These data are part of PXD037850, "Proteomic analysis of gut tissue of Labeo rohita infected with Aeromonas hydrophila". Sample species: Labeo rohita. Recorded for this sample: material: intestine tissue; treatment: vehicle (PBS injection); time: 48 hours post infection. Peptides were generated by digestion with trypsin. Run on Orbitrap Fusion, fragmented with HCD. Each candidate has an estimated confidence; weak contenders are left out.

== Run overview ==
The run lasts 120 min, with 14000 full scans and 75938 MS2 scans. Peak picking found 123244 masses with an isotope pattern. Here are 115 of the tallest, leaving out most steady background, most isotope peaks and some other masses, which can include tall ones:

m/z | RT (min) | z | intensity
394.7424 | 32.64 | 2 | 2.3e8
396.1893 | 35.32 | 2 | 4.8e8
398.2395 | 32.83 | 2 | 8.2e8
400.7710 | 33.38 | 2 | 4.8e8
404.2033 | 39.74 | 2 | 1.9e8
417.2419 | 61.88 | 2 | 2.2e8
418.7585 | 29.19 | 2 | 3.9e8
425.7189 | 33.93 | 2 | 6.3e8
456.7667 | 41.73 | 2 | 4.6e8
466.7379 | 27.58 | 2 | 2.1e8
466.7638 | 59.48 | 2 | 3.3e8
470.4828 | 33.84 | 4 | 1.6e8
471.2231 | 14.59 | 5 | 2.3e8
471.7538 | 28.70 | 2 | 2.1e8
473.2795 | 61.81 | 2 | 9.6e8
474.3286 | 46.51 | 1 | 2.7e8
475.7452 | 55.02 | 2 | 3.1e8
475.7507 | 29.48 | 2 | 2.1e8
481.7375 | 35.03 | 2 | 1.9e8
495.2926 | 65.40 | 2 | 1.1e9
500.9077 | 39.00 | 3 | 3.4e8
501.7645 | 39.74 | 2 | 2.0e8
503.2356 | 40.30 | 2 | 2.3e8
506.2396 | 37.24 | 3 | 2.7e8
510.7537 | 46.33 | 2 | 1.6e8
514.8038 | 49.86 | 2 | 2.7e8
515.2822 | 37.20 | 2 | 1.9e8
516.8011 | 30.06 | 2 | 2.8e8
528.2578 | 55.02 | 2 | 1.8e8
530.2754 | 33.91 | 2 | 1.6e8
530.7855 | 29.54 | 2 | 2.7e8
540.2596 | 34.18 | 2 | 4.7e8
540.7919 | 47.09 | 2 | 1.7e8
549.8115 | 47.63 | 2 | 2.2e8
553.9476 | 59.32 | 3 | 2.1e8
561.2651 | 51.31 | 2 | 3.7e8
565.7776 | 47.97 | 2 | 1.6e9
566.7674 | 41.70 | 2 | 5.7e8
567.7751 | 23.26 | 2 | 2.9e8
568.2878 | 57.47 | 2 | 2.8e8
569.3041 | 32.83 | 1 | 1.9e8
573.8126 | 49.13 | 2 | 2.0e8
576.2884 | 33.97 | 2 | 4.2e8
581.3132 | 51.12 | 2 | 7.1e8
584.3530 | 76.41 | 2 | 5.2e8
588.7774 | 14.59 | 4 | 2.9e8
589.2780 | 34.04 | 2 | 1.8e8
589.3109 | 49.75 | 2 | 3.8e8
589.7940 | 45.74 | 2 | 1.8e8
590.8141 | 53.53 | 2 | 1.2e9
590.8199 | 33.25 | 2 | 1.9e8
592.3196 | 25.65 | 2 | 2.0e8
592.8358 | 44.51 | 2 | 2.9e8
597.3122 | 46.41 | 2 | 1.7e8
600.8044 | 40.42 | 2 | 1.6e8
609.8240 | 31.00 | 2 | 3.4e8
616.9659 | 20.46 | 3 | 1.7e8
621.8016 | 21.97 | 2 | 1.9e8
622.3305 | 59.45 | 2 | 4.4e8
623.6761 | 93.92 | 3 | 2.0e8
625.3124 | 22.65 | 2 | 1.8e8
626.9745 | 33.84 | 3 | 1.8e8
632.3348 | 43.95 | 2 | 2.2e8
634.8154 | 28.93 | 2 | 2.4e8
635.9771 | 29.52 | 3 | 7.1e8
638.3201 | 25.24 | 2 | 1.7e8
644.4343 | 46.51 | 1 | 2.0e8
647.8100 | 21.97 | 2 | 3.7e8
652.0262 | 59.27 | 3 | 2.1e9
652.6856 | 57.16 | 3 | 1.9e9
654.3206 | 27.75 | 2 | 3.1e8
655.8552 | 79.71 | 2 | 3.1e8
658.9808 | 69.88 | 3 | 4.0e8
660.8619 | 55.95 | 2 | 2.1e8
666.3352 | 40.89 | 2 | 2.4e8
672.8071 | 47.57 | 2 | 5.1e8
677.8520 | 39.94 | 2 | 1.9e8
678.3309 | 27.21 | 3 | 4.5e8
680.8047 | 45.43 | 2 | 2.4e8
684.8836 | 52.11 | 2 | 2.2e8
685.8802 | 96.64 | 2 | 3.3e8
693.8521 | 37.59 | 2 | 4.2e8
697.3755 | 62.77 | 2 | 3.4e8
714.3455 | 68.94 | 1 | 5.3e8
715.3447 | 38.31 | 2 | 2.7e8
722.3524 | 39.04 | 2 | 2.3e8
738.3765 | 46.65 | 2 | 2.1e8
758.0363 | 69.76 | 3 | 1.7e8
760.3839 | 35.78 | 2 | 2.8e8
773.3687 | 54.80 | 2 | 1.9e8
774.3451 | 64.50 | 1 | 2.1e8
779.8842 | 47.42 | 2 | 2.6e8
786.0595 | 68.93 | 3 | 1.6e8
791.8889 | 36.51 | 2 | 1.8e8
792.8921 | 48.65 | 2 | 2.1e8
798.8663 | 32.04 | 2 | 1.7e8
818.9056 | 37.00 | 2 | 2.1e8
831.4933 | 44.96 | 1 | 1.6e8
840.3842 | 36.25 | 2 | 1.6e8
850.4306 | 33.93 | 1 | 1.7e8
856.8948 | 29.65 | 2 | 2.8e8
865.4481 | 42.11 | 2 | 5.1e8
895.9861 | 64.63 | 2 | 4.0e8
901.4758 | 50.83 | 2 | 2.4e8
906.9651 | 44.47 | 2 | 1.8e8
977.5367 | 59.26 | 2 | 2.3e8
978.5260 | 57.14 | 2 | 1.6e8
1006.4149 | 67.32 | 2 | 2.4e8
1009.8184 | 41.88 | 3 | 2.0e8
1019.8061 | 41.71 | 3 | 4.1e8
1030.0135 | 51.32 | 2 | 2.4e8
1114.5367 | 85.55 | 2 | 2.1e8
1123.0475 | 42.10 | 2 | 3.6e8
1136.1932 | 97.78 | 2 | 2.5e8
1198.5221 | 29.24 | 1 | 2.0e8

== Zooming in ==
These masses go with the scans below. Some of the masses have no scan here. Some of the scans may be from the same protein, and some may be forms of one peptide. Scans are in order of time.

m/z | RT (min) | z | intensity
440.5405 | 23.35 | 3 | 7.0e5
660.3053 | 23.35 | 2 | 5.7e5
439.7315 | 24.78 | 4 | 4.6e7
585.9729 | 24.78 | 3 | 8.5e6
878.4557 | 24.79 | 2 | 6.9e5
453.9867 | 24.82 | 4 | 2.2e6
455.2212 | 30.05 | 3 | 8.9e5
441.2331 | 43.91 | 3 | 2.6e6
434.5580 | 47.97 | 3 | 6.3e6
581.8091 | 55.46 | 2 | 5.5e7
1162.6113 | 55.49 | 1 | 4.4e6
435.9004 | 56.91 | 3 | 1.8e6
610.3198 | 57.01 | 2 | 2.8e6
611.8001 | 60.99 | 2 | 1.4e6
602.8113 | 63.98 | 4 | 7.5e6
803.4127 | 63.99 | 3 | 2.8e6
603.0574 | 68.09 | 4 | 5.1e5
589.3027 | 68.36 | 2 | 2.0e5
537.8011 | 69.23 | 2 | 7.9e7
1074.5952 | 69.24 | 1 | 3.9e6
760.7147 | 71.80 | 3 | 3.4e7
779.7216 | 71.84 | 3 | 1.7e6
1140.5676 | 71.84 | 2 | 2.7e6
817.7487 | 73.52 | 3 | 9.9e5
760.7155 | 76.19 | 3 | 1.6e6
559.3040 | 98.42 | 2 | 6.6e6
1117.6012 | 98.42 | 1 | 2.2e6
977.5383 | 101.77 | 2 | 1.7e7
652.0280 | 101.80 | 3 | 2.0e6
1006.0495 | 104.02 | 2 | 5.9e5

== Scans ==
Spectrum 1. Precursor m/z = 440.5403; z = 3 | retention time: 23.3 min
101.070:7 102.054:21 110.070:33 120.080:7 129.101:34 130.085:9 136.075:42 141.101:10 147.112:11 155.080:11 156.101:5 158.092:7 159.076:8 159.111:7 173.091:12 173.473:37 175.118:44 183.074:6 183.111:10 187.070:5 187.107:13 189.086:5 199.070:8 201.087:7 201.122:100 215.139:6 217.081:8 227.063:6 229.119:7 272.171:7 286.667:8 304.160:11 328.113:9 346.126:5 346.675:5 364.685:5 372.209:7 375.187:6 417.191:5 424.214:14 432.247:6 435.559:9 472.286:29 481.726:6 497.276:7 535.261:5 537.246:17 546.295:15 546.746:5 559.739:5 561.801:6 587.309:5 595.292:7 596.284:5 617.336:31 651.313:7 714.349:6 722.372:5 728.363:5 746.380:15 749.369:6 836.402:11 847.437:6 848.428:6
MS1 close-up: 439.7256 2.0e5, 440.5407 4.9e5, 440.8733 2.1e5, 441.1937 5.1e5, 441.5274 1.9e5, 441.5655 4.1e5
Assigned peaks: 175.12 [y1 +R], 304.16 [y2 +E], 546.30 [y4 +NK], 617.34 [y5 +A], 746.38 [y6 +E], 847.44 [y7 +T], 424.21 [y7^2+], 481.73 [y8^2+ +D], 229.12 [b2 +DL], 158.09 [y1-NH3], 728.36 [y6-H2O], 364.69 [y6-H2O^2+], 537.25 [y9-H2O^2+], 201.12 [a2], 102.05 [imm E]
Match: DLEDTEANKER
Confidence: high
Lower-ranked matches: none
From: Structural maintenance of chromosomes protein 3 (H4Q32_000217, A0ABQ8LI75)

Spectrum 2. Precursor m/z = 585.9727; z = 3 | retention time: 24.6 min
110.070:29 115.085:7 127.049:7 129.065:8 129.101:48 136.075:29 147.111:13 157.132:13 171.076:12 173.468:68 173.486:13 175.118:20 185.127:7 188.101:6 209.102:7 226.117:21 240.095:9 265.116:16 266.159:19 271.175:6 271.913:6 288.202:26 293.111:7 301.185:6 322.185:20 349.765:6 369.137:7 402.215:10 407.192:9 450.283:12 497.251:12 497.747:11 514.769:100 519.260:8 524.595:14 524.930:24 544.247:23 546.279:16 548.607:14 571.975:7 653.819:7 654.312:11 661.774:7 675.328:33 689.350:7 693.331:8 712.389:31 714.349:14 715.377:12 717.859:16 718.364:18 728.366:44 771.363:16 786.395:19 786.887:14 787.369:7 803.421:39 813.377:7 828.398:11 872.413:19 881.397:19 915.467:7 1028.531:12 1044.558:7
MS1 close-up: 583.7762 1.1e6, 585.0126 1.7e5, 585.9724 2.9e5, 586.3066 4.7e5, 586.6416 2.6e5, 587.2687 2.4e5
Assigned peaks: 175.12 [y1 +R], 288.20 [y2 +L], 546.28 [y4 +EE], 675.33 [y5 +E], 803.42 [y6 +K], 402.22 [y6^2+], 1028.53 [y8 +PQ], 514.77 [y8^2+], 653.82 [y10^2+ +YD], 717.86 [y11^2+ +K], 786.40 [y12^2+ +H], 524.60 [y12^3+], 185.13 [b2 +LA], 322.19 [b3 +H], 450.28 [b4 +K], 728.37 [b6 +YD], 271.18 [y2-NH3], 157.13 [a2], 209.10 [internal-AH], 226.12 [internal-PQ], 266.16 [internal-HK], 407.19 [internal-KYD], 544.25 [internal-HKYD], 110.07 [imm H], 136.08 [imm Y], 524.93 [y12^3+ M+1], 718.36 [y11^2+ M+1]
Match: LAHKYDPQKEEELR
Confidence: high
Lower-ranked matches: none
From: Calponin (ROHU_015383, A0A498NNX2)

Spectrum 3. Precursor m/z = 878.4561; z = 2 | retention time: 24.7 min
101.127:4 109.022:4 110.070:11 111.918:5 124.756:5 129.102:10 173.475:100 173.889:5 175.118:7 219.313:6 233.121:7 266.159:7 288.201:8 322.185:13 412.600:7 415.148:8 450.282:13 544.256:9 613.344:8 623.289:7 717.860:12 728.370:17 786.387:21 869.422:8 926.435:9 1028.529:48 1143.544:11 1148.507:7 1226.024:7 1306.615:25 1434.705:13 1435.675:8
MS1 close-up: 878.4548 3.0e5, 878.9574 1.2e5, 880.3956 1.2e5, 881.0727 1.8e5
The same neutral mass as scan 2, at another charge and at about the same time. Shared peaks include that scan's b3, b4, b6, y1, y2, y8, y11^2+ and y12^2+.
Assigned peaks: 175.12 [y1 +R], 288.20 [y2 +L], 1028.53 [y8], 1143.54 [y9 +D], 1306.62 [y10 +Y], 1434.71 [y11 +K], 717.86 [y11^2+], 786.39 [y12^2+ +H], 322.19 [b3 +LAH], 450.28 [b4 +K], 613.34 [b5 +Y], 728.37 [b6 +D], 266.16 [internal-HK], 110.07 [imm H]
Match: LAHKYDPQKEEELR
Confidence: high
Lower-ranked matches: none
From: Calponin (ROHU_015383, A0A498NNX2)

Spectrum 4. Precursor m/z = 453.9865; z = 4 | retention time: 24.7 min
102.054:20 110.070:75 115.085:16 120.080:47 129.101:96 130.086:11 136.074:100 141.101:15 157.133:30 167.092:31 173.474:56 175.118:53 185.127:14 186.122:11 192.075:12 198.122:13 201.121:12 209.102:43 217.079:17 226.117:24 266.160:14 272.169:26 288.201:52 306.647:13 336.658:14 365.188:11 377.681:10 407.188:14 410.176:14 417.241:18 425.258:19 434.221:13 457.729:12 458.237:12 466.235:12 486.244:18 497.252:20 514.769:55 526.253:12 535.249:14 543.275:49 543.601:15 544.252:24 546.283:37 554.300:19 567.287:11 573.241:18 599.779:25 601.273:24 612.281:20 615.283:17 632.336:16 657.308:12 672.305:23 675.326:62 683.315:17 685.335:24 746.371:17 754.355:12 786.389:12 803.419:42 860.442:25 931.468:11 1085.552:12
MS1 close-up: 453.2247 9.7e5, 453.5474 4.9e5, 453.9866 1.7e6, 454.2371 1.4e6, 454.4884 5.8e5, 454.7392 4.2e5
Assigned peaks: 175.12 [y1 +R], 288.20 [y2 +L], 417.24 [y3 +E], 546.28 [y4 +E], 675.33 [y5 +E], 803.42 [y6 +K], 514.77 [y8^2+ +PQ], 786.39 [y12^2+], 457.73 [y7-NH3^2+], 754.36 [b12-H2O^2+], 407.19 [internal-KYD], 544.25 [internal-HKYD], 102.05 [imm E], 110.07 [imm H], 136.07 [imm Y]
Match: (cam)-LAHKYDPQKEEELR
Confidence: very low
Lower-ranked matches: LAH(cam)KYDPQKEEELR, very low; LAHKYD(cam)PQKEEELR, very low; LAHK(cam)YDPQKEEELR, very low
Same sequence; the site is what is uncertain.
From: Calponin (ROHU_015383, A0A498NNX2), if the peptide is right

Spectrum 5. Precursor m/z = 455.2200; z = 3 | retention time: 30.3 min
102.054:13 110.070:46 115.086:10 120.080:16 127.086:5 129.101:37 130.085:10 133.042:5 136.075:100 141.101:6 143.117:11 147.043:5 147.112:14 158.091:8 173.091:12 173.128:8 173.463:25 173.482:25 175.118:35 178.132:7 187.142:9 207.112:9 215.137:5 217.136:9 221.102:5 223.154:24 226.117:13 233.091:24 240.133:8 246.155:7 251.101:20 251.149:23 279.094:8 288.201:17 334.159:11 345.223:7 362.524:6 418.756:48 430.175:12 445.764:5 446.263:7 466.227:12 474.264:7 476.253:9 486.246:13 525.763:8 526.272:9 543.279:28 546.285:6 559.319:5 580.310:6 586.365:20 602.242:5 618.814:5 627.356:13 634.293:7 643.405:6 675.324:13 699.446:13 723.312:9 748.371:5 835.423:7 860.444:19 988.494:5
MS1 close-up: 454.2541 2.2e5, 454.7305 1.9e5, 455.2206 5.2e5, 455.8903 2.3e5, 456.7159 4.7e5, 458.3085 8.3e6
Against scan 2, this peptide measures about 392.26 Da lighter. Recurring here: that scan's y1, y2, y4 and y5.
Assigned peaks: 175.12 [y1 +R], 288.20 [y2 +L], 546.29 [y4 +EE], 675.32 [y5 +E], 860.44 [y6 +K(cam)], 988.49 [y7 +Q], 543.28 [y8^2+ +P], 362.52 [y8^3+], 279.09 [b2 +YD], 158.09 [y1-NH3], 486.25 [y7-NH3^2+], 251.10 [a2], 102.05 [imm E], 136.08 [imm Y]
Match: YDPQK(cam)EEELR
Confidence: medium
Lower-ranked matches: none
From: Calponin (ROHU_015383, A0A498NNX2), if the peptide is right

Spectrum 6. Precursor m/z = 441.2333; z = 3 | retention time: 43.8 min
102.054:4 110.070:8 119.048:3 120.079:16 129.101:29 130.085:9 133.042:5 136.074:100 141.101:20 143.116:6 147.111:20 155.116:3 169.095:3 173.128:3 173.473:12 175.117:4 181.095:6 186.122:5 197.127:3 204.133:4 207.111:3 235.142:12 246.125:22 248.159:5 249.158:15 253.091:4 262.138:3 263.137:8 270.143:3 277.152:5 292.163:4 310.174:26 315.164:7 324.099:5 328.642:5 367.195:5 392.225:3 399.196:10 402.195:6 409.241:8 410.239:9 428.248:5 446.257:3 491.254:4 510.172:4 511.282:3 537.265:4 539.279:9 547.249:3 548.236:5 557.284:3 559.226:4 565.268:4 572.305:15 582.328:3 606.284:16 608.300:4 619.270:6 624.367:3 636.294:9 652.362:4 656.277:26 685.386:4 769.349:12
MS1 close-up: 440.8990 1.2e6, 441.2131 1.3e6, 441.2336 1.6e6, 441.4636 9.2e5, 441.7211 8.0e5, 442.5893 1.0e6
Assigned peaks: 147.11 [y1 +K], 446.26 [y4 +EGL], 582.33 [b5], 129.10 [y1-H2O], 130.09 [y1-NH3], 428.25 [y4-H2O], 102.05 [imm E], 120.08 [imm F]
Match: KLPENFM(ox)EGLK
Confidence: fairly high
Lower-ranked matches: none
From: Calponin (ROHU_015383, A0A498NNX2)

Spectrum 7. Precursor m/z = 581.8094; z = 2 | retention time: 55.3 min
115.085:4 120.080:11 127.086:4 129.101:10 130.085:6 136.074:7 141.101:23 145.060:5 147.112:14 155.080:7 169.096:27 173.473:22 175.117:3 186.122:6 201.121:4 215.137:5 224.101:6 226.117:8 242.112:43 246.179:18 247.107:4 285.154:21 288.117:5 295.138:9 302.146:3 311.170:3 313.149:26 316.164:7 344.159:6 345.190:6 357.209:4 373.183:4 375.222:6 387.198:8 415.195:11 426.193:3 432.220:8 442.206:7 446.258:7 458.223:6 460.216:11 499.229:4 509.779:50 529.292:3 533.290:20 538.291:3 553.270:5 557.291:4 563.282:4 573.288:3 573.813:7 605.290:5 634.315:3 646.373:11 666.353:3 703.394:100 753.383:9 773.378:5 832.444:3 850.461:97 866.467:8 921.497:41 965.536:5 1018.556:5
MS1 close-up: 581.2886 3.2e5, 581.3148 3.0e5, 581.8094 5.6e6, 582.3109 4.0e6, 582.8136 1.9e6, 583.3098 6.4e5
Assigned peaks: 147.11 [y1 +K], 246.18 [y2 +V], 375.22 [y3 +E], 446.26 [y4 +A], 533.29 [y5 +S], 646.37 [y6 +L], 703.39 [y7 +G], 850.46 [y8 +F], 921.50 [y9 +A], 1018.56 [y10 +P], 509.78 [y10^2+], 538.29 [y11^2+ +G], 145.06 [b2 +SG], 242.11 [b3 +P], 313.15 [b4 +A], 460.22 [b5 +F], 129.10 [y1-H2O], 130.09 [y1-NH3], 357.21 [y3-H2O], 832.44 [y8-H2O], 224.10 [b3-H2O], 295.14 [b4-H2O], 442.21 [b5-H2O], 499.23 [b6-H2O], 285.15 [a4], 432.22 [a5], 573.29 [precursor-NH3^2+], 127.09 [internal-GP-CO], 141.10 [internal-PA-CO], 155.08 [internal-GP], 169.10 [internal-PA], 201.12 [internal-LS], 226.12 [internal-GPA], 288.12 [internal-SAE], 316.16 [internal-PAF], 373.18 [internal-GPAF], 120.08 [imm F]
Match: SGPAFGLSAEVK
Confidence: high
Lower-ranked matches: none
From: Calponin (ROHU_015383, A0A498NNX2)

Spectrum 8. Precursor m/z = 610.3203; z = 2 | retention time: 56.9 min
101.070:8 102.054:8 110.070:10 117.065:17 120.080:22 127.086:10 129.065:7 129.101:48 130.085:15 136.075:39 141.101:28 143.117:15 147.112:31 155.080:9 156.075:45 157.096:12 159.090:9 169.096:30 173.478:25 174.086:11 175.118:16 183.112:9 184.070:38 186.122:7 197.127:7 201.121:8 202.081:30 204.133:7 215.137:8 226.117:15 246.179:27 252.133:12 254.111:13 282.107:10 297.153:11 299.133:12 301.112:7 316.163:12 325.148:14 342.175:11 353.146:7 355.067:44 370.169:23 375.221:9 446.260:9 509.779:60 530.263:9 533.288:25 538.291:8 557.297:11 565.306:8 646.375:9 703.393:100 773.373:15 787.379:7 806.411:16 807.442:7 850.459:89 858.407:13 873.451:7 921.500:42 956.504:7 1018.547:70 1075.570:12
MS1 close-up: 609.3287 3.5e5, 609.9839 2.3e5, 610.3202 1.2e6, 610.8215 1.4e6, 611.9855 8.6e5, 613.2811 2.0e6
Relative to scan 7, the neutral mass is about 57.02 Da heavier. The peaks in common include that scan's y5, y6, y7, y8, y9, y10, y10^2+ and y11^2+. Shifted by that mass: scan 7's b2 to 202.08, b3 to 299.13, b4 to 370.17.
Assigned peaks: 147.11 [y1 +K], 246.18 [y2 +V], 375.22 [y3 +E], 446.26 [y4 +A], 533.29 [y5 +S], 646.38 [y6 +L], 703.39 [y7 +G], 850.46 [y8 +F], 921.50 [y9 +A], 1018.55 [y10 +P], 509.78 [y10^2+], 1075.57 [y11 +G], 538.29 [y11^2+], 202.08 [b2 +(cam)-SG], 299.13 [b3 +P], 370.17 [b4 +A], 129.10 [y1-H2O], 130.09 [y1-NH3], 184.07 [b2-H2O], 117.07 [a1], 174.09 [a2], 342.18 [a4], 127.09 [internal-GP-CO], 141.10 [internal-PA-CO], 155.08 [internal-GP], 169.10 [internal-PA], 183.11 [internal-LS-H2O], 201.12 [internal-LS], 226.12 [internal-GPA], 316.16 [internal-PAF], 102.05 [imm E], 120.08 [imm F]
Match: (cam)-SGPAFGLSAEVK
Confidence: fairly high
Lower-ranked matches: none
From: Calponin (ROHU_015383, A0A498NNX2)

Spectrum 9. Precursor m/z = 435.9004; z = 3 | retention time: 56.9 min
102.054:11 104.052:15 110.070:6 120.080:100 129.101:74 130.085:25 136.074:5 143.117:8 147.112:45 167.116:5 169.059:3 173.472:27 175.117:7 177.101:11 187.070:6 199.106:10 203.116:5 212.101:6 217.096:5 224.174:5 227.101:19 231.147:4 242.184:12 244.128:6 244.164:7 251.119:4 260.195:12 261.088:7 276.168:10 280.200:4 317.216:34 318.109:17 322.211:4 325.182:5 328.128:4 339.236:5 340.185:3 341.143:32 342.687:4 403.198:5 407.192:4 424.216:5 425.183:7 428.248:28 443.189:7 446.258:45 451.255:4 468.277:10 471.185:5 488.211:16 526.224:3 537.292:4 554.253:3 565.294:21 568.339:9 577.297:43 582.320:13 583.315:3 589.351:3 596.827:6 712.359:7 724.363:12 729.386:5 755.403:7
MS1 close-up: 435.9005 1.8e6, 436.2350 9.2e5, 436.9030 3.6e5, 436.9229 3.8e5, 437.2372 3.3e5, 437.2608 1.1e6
Compared with scan 6, the neutral mass is about 16.00 Da lighter. Shared peaks include scan 6's b5, y1 and y4.
Assigned peaks: 147.11 [y1 +K], 260.20 [y2 +L], 317.22 [y3 +G], 446.26 [y4 +E], 577.30 [y5 +M], 724.36 [y6 +F], 242.18 [b2 +KL], 339.24 [b3 +P], 468.28 [b4 +E], 582.32 [b5 +N], 729.39 [b6 +F], 129.10 [y1-H2O], 130.09 [y1-NH3], 428.25 [y4-H2O], 224.17 [b2-H2O], 322.21 [b3-NH3], 451.26 [b4-NH3], 565.29 [b5-NH3], 712.36 [b6-NH3], 169.06 [internal-EG-H2O], 187.07 [internal-EG], 199.11 [internal-PE-CO], 227.10 [internal-PE], 261.09 [internal-ME], 318.11 [internal-MEG], 340.19 [internal-LPE], 341.14 [internal-PEN], 488.21 [internal-PENF], 102.05 [imm E], 104.05 [imm M], 120.08 [imm F]
Match: KLPENFMEGLK
Confidence: high
Lower-ranked matches: none
From: Calponin (ROHU_015383, A0A498NNX2)

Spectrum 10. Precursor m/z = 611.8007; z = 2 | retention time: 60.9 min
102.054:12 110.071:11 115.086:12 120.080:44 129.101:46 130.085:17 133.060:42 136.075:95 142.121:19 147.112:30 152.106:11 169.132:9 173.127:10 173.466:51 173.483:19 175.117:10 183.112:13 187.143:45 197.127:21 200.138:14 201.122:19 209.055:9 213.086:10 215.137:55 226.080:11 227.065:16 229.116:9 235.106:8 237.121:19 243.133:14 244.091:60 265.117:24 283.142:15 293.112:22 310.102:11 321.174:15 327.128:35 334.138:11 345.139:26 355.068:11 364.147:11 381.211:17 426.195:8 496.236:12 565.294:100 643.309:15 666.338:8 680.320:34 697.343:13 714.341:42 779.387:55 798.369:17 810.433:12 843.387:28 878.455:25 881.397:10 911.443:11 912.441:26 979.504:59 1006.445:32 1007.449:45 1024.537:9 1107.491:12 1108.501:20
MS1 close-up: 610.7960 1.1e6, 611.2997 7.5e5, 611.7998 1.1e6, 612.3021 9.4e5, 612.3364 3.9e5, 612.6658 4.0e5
Assigned peaks: 147.11 [y1 +K], 321.17 [y3 +SS], 565.29 [y5 +PF], 680.32 [y6 +D], 779.39 [y7 +V], 878.46 [y8 +V], 979.50 [y9 +T], 244.09 [b2 +DQ], 345.14 [b3 +T], 129.10 [y1-H2O], 130.09 [y1-NH3], 226.08 [b2-H2O], 227.07 [b2-NH3], 327.13 [b3-H2O], 426.20 [b4-H2O], 120.08 [imm F]
Match: DQTVVDPFSSK
Confidence: high
Lower-ranked matches: none
From: Structural maintenance of chromosomes protein 3 (H4Q32_000217, A0ABQ8LI75)
Probable second peptide in the scan: LTYEAFDYAK, 2+, precursor 610.80. Ions: 215.14 [b2], 381.21 [y3], 496.24 [y4], 714.34 [y6], 843.39 [y7], 1006.45 [y8], 1107.49 [y9]

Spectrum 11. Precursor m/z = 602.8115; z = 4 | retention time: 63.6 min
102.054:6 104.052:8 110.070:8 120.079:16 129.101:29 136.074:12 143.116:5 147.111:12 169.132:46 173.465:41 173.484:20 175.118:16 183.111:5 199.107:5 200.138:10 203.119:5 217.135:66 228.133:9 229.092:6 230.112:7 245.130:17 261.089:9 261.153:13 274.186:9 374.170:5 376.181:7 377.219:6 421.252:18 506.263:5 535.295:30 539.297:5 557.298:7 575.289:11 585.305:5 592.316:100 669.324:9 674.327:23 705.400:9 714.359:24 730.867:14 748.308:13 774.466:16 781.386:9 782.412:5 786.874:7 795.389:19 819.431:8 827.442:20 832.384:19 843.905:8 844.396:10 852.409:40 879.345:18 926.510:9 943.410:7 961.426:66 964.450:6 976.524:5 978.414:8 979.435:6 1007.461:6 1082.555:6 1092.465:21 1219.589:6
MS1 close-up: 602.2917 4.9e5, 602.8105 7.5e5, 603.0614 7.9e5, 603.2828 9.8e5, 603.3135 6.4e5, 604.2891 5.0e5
Assigned peaks: 175.12 [y1 +R], 274.19 [y2 +V], 421.25 [y3 +F], 535.30 [y4 +N], 592.32 [y5 +G], 705.40 [y6 +I], 557.30 [b5], 782.41 [b7 +PQ], 1219.59 [b10 +NWH], 674.33 [b11^2+ +Q], 730.87 [b12^2+ +L], 795.39 [b13^2+ +E], 852.41 [b14^2+ +N], 575.29 [y5-NH3], 786.87 [b13-NH3^2+], 843.91 [b14-NH3^2+], 102.05 [imm E], 110.07 [imm H], 120.08 [imm F]
Match: KINNSPQNWHQLENIGNFVR
Confidence: high
Lower-ranked matches: none
From: Calponin (ROHU_015383, A0A498NNX2)
Probable second peptide in the scan: LMEYYEMVK, 2+, precursor 603.28. Ions: 147.11 [y1], 245.13 [b2], 374.17 [b3], 377.22 [y3], 506.26 [y4], 669.32 [y5], 832.38 [y6], 961.43 [y7], 1092.47 [y8]

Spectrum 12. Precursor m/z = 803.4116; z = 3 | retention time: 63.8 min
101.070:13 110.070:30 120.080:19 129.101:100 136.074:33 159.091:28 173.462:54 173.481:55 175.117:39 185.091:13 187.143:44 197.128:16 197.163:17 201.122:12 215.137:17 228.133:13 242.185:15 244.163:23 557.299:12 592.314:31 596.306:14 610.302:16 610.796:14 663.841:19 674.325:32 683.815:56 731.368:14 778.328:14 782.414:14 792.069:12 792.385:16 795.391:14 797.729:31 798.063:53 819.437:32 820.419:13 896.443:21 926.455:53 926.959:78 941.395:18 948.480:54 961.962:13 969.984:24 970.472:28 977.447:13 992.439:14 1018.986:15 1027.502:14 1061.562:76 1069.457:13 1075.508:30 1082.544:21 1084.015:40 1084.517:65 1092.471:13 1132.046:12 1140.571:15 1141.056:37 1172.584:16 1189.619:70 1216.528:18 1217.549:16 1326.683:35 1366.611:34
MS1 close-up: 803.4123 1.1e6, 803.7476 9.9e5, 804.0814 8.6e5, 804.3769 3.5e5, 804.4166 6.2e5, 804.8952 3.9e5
Same neutral mass as scan 11, at another charge and at about the same time. Recurring here: scan 11's b5, b7, b11^2+, b13^2+, y1 and y5.
Assigned peaks: 175.12 [y1 +R], 592.31 [y5], 819.44 [y7 +NI], 948.48 [y8 +E], 1061.56 [y9 +L], 1189.62 [y10 +Q], 1326.68 [y11 +H], 663.84 [y11^2+], 926.46 [y15^2+], 969.98 [y16^2+ +S], 1084.02 [y18^2+ +NN], 1140.57 [y19^2+ +I], 242.19 [b2 +KI], 557.30 [b5 +NNS], 782.41 [b7 +PQ], 896.44 [b8 +N], 1082.54 [b9 +W], 610.30 [b10^2+ +H], 674.33 [b11^2+ +Q], 795.39 [b13^2+ +LE], 1172.58 [y10-NH3], 1075.51 [y18-NH3^2+], 1132.05 [y19-NH3^2+], 797.73 [precursor-NH3^3+], 185.09 [internal-SP], 228.13 [internal-IN], 101.07 [imm Q], 110.07 [imm H], 120.08 [imm F], 159.09 [imm W], 798.06 [precursor-NH3^3+ M+1], 926.96 [y15^2+ M+1], 1084.52 [y18^2+ M+1]
Match: KINNSPQNWHQLENIGNFVR
Confidence: high
Lower-ranked matches: none
From: Calponin (ROHU_015383, A0A498NNX2)

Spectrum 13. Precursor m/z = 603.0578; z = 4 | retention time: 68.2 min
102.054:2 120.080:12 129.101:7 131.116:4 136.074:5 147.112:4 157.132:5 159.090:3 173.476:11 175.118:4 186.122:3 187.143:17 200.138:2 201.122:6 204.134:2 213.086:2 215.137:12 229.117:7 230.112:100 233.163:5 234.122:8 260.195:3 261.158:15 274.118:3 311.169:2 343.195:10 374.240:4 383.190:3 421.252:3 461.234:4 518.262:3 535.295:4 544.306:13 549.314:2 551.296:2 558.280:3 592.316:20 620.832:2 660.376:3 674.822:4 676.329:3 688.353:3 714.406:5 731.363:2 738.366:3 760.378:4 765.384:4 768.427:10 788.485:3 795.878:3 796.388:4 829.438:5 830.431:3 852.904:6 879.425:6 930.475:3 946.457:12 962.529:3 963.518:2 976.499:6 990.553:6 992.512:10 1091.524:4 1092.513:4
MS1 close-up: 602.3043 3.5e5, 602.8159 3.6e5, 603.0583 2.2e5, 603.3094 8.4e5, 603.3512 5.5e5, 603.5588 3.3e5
Assigned peaks: 175.12 [y1 +R], 421.25 [y3 +FV], 535.30 [y4 +N], 592.32 [y5 +G], 558.28 [b5], 674.82 [b11^2+], 731.36 [b12^2+ +L], 795.88 [b13^2+ +E], 852.90 [b14^2+ +N], 518.26 [y4-NH3], 930.48 [y8-H2O], 765.38 [b7-H2O], 383.19 [b7-H2O^2+], 879.43 [b8-H2O], 102.05 [imm E], 120.08 [imm F], 159.09 [imm W]
Match: KINN(deam)SPQNWHQLENIGNFVR
Confidence: low
Lower-ranked matches: KIN(deam)NSPQNWHQLENIGNFVR, very low
Same sequence; the site is what is uncertain.
From: Calponin (ROHU_015383, A0A498NNX2), if the peptide is right

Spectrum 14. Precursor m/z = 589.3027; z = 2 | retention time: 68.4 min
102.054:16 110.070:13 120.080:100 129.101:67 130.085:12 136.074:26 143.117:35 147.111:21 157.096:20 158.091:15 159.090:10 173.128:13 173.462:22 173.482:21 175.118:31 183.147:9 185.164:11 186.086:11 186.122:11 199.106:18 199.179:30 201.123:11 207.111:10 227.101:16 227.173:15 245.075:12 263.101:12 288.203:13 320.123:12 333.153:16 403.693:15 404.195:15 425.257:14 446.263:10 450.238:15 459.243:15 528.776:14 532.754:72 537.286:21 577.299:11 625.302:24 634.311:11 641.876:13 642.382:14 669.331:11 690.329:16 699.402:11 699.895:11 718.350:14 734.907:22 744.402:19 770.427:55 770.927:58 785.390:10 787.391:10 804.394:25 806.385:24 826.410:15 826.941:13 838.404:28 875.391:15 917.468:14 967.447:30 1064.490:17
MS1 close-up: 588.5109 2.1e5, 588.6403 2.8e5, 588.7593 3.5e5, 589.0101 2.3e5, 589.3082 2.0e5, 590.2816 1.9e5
Compared with scan 9, the neutral mass is about 128.09 Da lighter. Recurring here: that scan's y1, y4 and y5.
Assigned peaks: 147.11 [y1 +K], 446.26 [y4 +EGL], 577.30 [y5 +M], 838.40 [y7 +NF], 967.45 [y8 +E], 1064.49 [y9 +P], 532.75 [y9^2+], 129.10 [y1-H2O], 130.09 [y1-NH3], 183.15 [a2], 102.05 [imm E], 120.08 [imm F]
Match: LPENFMEGLK
Confidence: high
Lower-ranked matches: none
From: Calponin (ROHU_015383, A0A498NNX2)

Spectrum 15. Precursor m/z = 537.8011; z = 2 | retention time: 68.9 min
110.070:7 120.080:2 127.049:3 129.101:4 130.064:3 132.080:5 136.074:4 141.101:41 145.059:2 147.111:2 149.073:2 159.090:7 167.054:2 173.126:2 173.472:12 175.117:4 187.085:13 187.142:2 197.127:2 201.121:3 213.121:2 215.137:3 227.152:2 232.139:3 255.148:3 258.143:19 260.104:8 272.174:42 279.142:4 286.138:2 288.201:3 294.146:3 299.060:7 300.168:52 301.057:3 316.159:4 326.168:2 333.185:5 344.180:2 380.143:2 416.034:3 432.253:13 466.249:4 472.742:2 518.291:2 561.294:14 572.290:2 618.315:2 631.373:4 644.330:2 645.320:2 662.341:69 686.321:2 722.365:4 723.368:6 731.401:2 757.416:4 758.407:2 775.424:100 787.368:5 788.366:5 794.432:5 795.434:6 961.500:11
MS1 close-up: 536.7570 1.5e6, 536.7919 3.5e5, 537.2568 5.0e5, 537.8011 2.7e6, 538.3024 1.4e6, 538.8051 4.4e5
Assigned peaks: 175.12 [y1 +R], 232.14 [y2 +G], 333.19 [y3 +T], 432.25 [y4 +V], 561.29 [y5 +E], 662.34 [y6 +T], 775.42 [y7 +I], 961.50 [y8 +W], 300.17 [b2 +LW], 316.16 [y3-NH3], 644.33 [y6-H2O], 645.32 [y6-NH3], 757.42 [y7-H2O], 472.74 [y8-NH3^2+], 272.17 [a2], 173.13 [internal-VT-CO], 187.14 [internal-IT-CO], 197.13 [internal-IT-H2O], 201.12 [internal-VT], 215.14 [internal-IT], 258.14 [internal-VTG], 326.17 [internal-ITE-H2O], 344.18 [internal-ITE], 159.09 [imm W]
Match: LWITEVTGR
Confidence: high
Lower-ranked matches: none
From: Calponin (ROHU_015383, A0A498NNX2)

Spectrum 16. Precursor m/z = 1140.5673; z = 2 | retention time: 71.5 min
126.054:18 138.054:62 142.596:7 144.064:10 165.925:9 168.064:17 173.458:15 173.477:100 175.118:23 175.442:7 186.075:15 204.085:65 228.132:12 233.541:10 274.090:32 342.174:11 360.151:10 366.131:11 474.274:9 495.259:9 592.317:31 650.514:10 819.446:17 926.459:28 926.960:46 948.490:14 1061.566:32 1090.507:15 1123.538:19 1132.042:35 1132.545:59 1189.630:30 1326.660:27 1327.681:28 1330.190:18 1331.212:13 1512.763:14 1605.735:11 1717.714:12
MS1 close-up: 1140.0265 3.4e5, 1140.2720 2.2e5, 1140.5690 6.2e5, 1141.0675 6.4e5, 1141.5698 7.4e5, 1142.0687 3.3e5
Compared with scan 12, the neutral mass is about 128.09 Da lighter. Recurring here: scan 12's y1, y5, y7, y8, y9, y10 and y15^2+.
Assigned peaks: 175.12 [y1 +R], 592.32 [y5], 819.45 [y7 +NI], 948.49 [y8 +E], 1061.57 [y9 +L], 1189.63 [y10 +Q], 1512.76 [y12 +WH], 926.46 [y15^2+ +PQN], 228.13 [b2 +IN], 342.17 [b3 +N], 1132.04 [precursor-NH3^2+], 926.96 [y15^2+ M+1], 1132.55 [precursor-NH3^2+ M+1]
Match: INNSPQNWHQLENIGNFVR
Confidence: high
Lower-ranked matches: none
From: Calponin (ROHU_015383, A0A498NNX2)

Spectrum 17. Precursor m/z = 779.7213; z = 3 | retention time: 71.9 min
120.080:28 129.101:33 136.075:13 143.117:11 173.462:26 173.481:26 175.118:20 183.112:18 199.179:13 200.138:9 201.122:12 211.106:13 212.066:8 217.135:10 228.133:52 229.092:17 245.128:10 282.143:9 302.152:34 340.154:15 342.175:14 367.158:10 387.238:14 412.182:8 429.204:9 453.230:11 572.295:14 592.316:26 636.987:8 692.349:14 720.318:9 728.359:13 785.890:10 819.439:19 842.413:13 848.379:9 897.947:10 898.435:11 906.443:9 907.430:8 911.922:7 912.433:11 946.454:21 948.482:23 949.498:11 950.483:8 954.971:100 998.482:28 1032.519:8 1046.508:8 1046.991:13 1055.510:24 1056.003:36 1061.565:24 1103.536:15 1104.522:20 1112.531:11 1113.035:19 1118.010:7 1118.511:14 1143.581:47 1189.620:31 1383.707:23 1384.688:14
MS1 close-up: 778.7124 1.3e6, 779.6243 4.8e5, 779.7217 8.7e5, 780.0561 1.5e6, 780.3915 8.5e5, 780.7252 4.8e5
Relative to scan 16, the neutral mass is about 57.02 Da heavier. The peaks in common include that scan's b2, b3, y1, y5, y7, y8, y9 and y10. Shifted by that mass, divided by the ion's charge: scan 16's y15^2+ to 954.97.
Assigned peaks: 175.12 [y1 +R], 592.32 [y5], 819.44 [y7 +NI], 948.48 [y8 +E], 1061.57 [y9 +L], 1189.62 [y10 +Q], 1383.71 [y11 +H(cam)], 692.35 [y11^2+], 842.41 [y13^2+ +NW], 906.44 [y14^2+ +Q], 954.97 [y15^2+ +P], 998.48 [y16^2+ +S], 1055.51 [y17^2+ +N], 1112.53 [y18^2+ +N], 228.13 [b2 +IN], 342.18 [b3 +N], 429.20 [b4 +S], 946.45 [y15-NH3^2+], 1046.51 [y17-H2O^2+], 1046.99 [y17-NH3^2+], 1103.54 [y18-H2O^2+], 211.11 [b2-NH3], 412.18 [b4-NH3], 200.14 [a2], 229.09 [internal-NN], 720.32 [internal-PQNWH(cam)], 848.38 [internal-PQNWH(cam)Q], 120.08 [imm F], 1056.00 [y17^2+ M+1], 1113.04 [y18^2+ M+1]
Match: INNSPQNWH(cam)QLENIGNFVR
Confidence: fairly high
Lower-ranked matches: none
From: Calponin (ROHU_015383, A0A498NNX2)

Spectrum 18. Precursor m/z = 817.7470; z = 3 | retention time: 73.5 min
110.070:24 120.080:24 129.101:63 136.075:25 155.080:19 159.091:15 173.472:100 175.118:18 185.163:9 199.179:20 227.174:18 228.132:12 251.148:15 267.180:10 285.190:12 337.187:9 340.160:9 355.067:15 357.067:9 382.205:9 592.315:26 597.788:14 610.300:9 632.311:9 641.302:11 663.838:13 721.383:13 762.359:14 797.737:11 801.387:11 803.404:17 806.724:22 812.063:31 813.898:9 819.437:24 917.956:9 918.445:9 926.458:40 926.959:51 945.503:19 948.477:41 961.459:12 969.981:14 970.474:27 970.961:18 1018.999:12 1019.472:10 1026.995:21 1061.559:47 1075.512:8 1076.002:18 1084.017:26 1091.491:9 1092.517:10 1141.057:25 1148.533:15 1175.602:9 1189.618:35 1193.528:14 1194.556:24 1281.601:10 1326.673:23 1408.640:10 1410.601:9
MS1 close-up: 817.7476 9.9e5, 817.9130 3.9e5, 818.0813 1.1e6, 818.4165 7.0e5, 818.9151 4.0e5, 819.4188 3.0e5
Assigned peaks: 175.12 [y1 +R], 592.32 [y5], 819.44 [y7 +NI], 948.48 [y8 +E], 1061.56 [y9 +L], 1189.62 [y10 +Q], 1326.67 [y11 +H], 663.84 [y11^2+], 813.90 [y13^2+ +NW], 926.46 [y15^2+ +PQ], 969.98 [y16^2+ +S], 1027.00 [y17^2+ +N], 1084.02 [y18^2+ +N], 285.19 [b2 +(carb)-KI], 917.96 [y15-NH3^2+], 961.46 [y16-NH3^2+], 1075.51 [y18-NH3^2+], 267.18 [b2-H2O], 382.21 [b3-NH3], 812.06 [precursor-NH3^3+], 340.16 [internal-PQN], 110.07 [imm H], 120.08 [imm F], 159.09 [imm W], 926.96 [y15^2+ M+1]
Match: (carb)-KINNSPQNWHQLENIGNFVR
Confidence: very low
Lower-ranked matches: K(carb)INNSPQNWHQLENIGNFVR, very low
Same sequence; the site is what is uncertain.
From: Calponin (ROHU_015383, A0A498NNX2), if the peptide is right

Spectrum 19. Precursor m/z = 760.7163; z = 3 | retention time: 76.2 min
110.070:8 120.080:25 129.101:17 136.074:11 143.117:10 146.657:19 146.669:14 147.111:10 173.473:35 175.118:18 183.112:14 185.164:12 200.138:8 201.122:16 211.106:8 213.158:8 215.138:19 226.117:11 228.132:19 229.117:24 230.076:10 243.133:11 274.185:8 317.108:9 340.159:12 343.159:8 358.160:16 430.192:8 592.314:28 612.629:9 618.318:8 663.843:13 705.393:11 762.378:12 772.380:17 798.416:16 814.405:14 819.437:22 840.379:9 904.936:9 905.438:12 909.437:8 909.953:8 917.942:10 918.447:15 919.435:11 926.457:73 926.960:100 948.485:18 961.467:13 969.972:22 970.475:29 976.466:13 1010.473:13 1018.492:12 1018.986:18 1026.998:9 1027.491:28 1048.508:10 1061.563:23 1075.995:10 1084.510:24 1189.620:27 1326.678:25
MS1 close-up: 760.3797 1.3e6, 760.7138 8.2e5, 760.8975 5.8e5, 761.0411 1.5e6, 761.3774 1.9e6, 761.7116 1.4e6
Same neutral mass as scan 16, in a different charge state, but 5 min later. Recurring here: scan 16's b2, y1, y5, y7, y8, y9, y10 and y15^2+.
Assigned peaks: 175.12 [y1 +R], 274.19 [y2 +V], 592.31 [y5 +GNF], 705.39 [y6 +I], 819.44 [y7 +N], 948.49 [y8 +E], 1061.56 [y9 +L], 1189.62 [y10 +Q], 1326.68 [y11 +H], 663.84 [y11^2+], 926.46 [y15^2+], 969.97 [y16^2+ +S], 1027.00 [y17^2+ +N], 228.13 [b2 +IN], 917.94 [y15-NH3^2+], 961.47 [y16-NH3^2+], 211.11 [b2-NH3], 200.14 [a2], 340.16 [internal-PQN], 110.07 [imm H], 120.08 [imm F], 918.45 [y15-NH3^2+ M+1], 926.96 [y15^2+ M+1], 970.48 [y16^2+ M+1]
Match: INNSPQNWHQLENIGNFVR
Confidence: high
Lower-ranked matches: none
From: Calponin (ROHU_015383, A0A498NNX2)

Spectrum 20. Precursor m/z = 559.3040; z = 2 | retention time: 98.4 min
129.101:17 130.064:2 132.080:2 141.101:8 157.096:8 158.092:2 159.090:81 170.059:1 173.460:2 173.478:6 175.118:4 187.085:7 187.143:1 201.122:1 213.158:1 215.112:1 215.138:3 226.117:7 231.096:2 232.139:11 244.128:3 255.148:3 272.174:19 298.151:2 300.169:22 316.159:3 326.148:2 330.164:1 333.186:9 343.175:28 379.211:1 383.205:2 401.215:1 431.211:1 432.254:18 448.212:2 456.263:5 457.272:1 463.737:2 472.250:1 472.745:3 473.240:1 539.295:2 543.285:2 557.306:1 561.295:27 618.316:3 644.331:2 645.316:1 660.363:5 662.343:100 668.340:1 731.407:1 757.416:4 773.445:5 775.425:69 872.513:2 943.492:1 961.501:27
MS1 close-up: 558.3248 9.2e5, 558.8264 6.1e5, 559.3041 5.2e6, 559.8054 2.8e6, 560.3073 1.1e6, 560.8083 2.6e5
Relative to scan 15, this peptide measures about 43.01 Da heavier. Recurring here: that scan's y1, y2, y3, y4, y5, y6, y7 and y8. Moved by the same mass: scan 15's b2 to 343.18.
Assigned peaks: 175.12 [y1 +R], 232.14 [y2 +G], 333.19 [y3 +T], 432.25 [y4 +V], 561.30 [y5 +E], 662.34 [y6 +T], 775.43 [y7 +I], 961.50 [y8 +W], 157.10 [b1 +(carb)-L], 343.18 [b2 +W], 557.31 [b4 +IT], 158.09 [y1-NH3], 215.11 [y2-NH3], 316.16 [y3-NH3], 543.29 [y5-H2O], 644.33 [y6-H2O], 645.32 [y6-NH3], 757.42 [y7-H2O], 379.21 [y7-H2O^2+], 472.25 [y8-H2O^2+], 472.75 [y8-NH3^2+], 539.30 [b4-H2O], 668.34 [b5-H2O], 129.10 [a1], 187.14 [internal-IT-CO], 201.12 [internal-VT], 215.14 [internal-IT], 231.10 [internal-TE], 272.17 [internal-WI-CO], 300.17 [internal-WI], 330.16 [internal-TEV], 383.21 [internal-WIT-H2O], 401.22 [internal-WIT], 431.21 [internal-TEVT], 159.09 [imm W]
Match: (carb)-LWITEVTGR
Confidence: fairly high
Lower-ranked matches: none
From: Calponin (ROHU_015383, A0A498NNX2)

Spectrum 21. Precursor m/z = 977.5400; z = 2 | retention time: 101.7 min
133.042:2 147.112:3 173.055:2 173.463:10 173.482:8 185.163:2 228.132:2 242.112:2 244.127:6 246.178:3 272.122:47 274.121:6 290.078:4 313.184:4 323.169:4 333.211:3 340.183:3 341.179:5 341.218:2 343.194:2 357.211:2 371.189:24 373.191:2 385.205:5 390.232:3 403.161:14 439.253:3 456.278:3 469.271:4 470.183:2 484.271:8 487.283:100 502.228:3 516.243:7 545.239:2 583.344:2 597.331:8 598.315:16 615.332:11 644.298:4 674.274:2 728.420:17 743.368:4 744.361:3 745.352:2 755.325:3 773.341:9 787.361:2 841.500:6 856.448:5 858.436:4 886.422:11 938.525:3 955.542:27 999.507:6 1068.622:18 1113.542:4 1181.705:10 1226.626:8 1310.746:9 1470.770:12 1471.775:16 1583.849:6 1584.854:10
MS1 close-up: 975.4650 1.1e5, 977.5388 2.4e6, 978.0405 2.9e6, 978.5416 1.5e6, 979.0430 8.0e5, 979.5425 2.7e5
Assigned peaks: 147.11 [y1 +K], 246.18 [y2 +V], 333.21 [y3 +S], 390.23 [y4 +G], 487.28 [y5 +P], 615.33 [y6 +Q], 728.42 [y7 +L], 841.50 [y8 +I], 955.54 [y9 +N], 1068.62 [y10 +I], 1181.71 [y11 +L], 1310.75 [y12 +E], 1470.77 [y13 +C(cam)], 1583.85 [y14 +L], 173.06 [b2 +DG], 272.12 [b3 +V], 371.19 [b4 +V], 484.27 [b5 +L], 644.30 [b6 +C(cam)], 773.34 [b7 +E], 886.42 [b8 +L], 999.51 [b9 +I], 1113.54 [b10 +N], 1226.63 [b11 +I], 469.27 [y5-H2O], 597.33 [y6-H2O], 598.32 [y6-NH3], 938.53 [y9-NH3], 755.33 [b7-H2O], 244.13 [a3], 343.19 [a4], 456.28 [a5], 228.13 [internal-IN], 242.11 [internal-PGS], 274.12 [internal-LC(cam)], 290.08 [internal-C(cam)E], 341.18 [internal-PGSV], 403.16 [internal-LC(cam)E], 502.23 [internal-VLC(cam)E], 516.24 [internal-LC(cam)EL], 133.04 [imm C(cam)], 1471.78 [y13 M+1], 1584.85 [y14 M+1]
Match: DGVVLC(cam)ELINILQPGSVK
Confidence: high
Lower-ranked matches: none
From: Calponin (ROHU_015383, A0A498NNX2)

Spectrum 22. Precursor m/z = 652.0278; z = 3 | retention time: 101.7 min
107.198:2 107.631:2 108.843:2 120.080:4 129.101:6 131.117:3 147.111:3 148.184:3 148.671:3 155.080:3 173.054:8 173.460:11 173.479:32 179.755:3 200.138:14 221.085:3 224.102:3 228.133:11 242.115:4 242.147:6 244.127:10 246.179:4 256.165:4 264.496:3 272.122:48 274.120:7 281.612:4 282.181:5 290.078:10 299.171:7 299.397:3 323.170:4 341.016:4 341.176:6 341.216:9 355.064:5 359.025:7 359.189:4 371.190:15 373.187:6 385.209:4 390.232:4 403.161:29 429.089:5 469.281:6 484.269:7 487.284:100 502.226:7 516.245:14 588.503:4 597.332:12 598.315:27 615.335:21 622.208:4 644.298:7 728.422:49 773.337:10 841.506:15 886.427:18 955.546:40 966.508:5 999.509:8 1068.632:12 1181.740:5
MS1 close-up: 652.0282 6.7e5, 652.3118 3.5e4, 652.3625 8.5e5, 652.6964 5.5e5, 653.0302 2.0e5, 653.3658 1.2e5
The same neutral mass as scan 21, at another charge and at about the same time. Shared peaks include that scan's y2, y4, y5, y6, y7, y8, y9 and y10.
Assigned peaks: 147.11 [y1 +K], 246.18 [y2 +V], 390.23 [y4 +GS], 487.28 [y5 +P], 615.34 [y6 +Q], 728.42 [y7 +L], 841.51 [y8 +I], 955.55 [y9 +N], 1068.63 [y10 +I], 173.05 [b2 +DG], 272.12 [b3 +V], 371.19 [b4 +V], 484.27 [b5 +L], 644.30 [b6 +C(cam)], 773.34 [b7 +E], 886.43 [b8 +L], 999.51 [b9 +I], 129.10 [y1-H2O], 597.33 [y6-H2O], 598.32 [y6-NH3], 299.17 [y6-H2O^2+], 244.13 [a3], 155.08 [internal-PG], 200.14 [internal-IN-CO], 228.13 [internal-IN], 242.15 [internal-LQ], 256.17 [internal-GVV], 274.12 [internal-LC(cam)], 290.08 [internal-C(cam)E], 341.22 [internal-LIN], 373.19 [internal-VLC(cam)], 403.16 [internal-LC(cam)E], 502.23 [internal-VLC(cam)E], 516.25 [internal-LC(cam)EL]
Match: DGVVLC(cam)ELINILQPGSVK
Confidence: high
Lower-ranked matches: none
From: Calponin (ROHU_015383, A0A498NNX2)

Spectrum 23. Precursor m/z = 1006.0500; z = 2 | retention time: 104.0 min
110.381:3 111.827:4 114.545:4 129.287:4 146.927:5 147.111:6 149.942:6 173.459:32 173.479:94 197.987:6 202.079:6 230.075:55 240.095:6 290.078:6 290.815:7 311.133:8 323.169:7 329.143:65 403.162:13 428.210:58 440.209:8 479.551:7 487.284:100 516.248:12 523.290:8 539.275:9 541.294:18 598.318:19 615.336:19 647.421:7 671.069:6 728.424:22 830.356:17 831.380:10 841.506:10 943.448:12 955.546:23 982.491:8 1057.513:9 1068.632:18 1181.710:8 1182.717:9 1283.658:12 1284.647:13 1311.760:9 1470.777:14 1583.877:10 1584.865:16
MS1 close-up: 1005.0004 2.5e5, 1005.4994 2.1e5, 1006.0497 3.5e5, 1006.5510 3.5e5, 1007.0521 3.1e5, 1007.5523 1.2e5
Against scan 21, the neutral mass is about 57.02 Da heavier. Shared peaks include that scan's y6, y7, y8, y9, y10, y11, y13 and y14. Moved by the same mass: that scan's b2 to 230.08, b3 to 329.14, b4 to 428.21, b5 to 541.29, b8 to 943.45.
Assigned peaks: 147.11 [y1 +K], 487.28 [y5], 615.34 [y6 +Q], 728.42 [y7 +L], 841.51 [y8 +I], 955.55 [y9 +N], 1068.63 [y10 +I], 1181.71 [y11 +L], 1470.78 [y13 +C(cam)E], 1583.88 [y14 +L], 230.08 [b2 +(cam)-DG], 329.14 [b3 +V], 428.21 [b4 +V], 541.29 [b5 +L], 943.45 [b8 +C(cam)EL], 1283.66 [b11 +INI], 598.32 [y6-NH3], 311.13 [b3-H2O], 202.08 [a2], 290.08 [internal-C(cam)E], 403.16 [internal-LC(cam)E], 516.25 [internal-LC(cam)EL], 1182.72 [y11 M+1]
Match: (cam)-DGVVLC(cam)ELINILQPGSVK
Confidence: medium
Lower-ranked matches: none
From: Calponin (ROHU_015383, A0A498NNX2), if the peptide is right

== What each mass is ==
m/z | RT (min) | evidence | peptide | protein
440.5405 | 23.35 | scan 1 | DLEDTEANKER | Structural maintenance of chromosomes protein 3 (A0ABQ8LI75)
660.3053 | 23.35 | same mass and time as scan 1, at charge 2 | DLEDTEANKER | Structural maintenance of chromosomes protein 3 (A0ABQ8LI75)
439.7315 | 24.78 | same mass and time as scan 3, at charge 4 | LAHKYDPQKEEELR | Calponin (A0A498NNX2)
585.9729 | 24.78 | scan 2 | LAHKYDPQKEEELR | Calponin (A0A498NNX2)
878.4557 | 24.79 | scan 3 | LAHKYDPQKEEELR | Calponin (A0A498NNX2)
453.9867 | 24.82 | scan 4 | (cam)-LAHKYDPQKEEELR (only a guess) | Calponin (A0A498NNX2), if the peptide is right
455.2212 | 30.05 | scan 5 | YDPQK(cam)EEELR (uncertain) | Calponin (A0A498NNX2), if the peptide is right
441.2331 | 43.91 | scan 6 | KLPENFM(ox)EGLK | Calponin (A0A498NNX2)
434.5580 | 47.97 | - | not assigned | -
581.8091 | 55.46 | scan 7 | SGPAFGLSAEVK | Calponin (A0A498NNX2)
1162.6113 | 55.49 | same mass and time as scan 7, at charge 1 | SGPAFGLSAEVK | Calponin (A0A498NNX2)
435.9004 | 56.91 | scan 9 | KLPENFMEGLK | Calponin (A0A498NNX2)
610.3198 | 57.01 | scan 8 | (cam)-SGPAFGLSAEVK | Calponin (A0A498NNX2)
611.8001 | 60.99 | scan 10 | DQTVVDPFSSK | Structural maintenance of chromosomes protein 3 (A0ABQ8LI75)
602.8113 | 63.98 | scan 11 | KINNSPQNWHQLENIGNFVR | Calponin (A0A498NNX2)
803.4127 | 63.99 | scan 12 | KINNSPQNWHQLENIGNFVR | Calponin (A0A498NNX2)
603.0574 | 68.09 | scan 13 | KINN(deam)SPQNWHQLENIGNFVR (only a guess) | Calponin (A0A498NNX2), if the peptide is right
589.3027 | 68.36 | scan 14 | LPENFMEGLK | Calponin (A0A498NNX2)
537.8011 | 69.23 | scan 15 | LWITEVTGR | Calponin (A0A498NNX2)
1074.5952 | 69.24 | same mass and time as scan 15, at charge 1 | LWITEVTGR | Calponin (A0A498NNX2)
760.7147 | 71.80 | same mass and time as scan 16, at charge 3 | INNSPQNWHQLENIGNFVR | Calponin (A0A498NNX2)
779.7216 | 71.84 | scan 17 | INNSPQNWH(cam)QLENIGNFVR | Calponin (A0A498NNX2)
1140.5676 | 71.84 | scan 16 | INNSPQNWHQLENIGNFVR | Calponin (A0A498NNX2)
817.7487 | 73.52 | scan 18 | (carb)-KINNSPQNWHQLENIGNFVR (only a guess) | Calponin (A0A498NNX2), if the peptide is right
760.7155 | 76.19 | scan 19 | INNSPQNWHQLENIGNFVR | Calponin (A0A498NNX2)
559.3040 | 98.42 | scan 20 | (carb)-LWITEVTGR | Calponin (A0A498NNX2)
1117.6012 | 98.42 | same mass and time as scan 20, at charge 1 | (carb)-LWITEVTGR | Calponin (A0A498NNX2)
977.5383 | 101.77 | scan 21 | DGVVLC(cam)ELINILQPGSVK | Calponin (A0A498NNX2)
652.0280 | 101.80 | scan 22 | DGVVLC(cam)ELINILQPGSVK | Calponin (A0A498NNX2)
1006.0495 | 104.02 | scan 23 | (cam)-DGVVLC(cam)ELINILQPGSVK (uncertain) | Calponin (A0A498NNX2), if the peptide is right

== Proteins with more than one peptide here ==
- Scans 1 and 10: 2 peptides of Structural maintenance of chromosomes protein 3 (H4Q32_000217, A0ABQ8LI75). These scans cover residues 16-26 and 352-362 of its 1147 residues.
- Scans 2, 3, 6, 7, 8, 9, 11, 12, 14, 15, 16, 17, 19, 20, 21 and 22: 8 peptides of Calponin (ROHU_015383, A0A498NNX2). These scans cover residues 7-18 and 21-92 of its 444 residues. Scans 4, 5, 13, 18 and 23 may belong here too.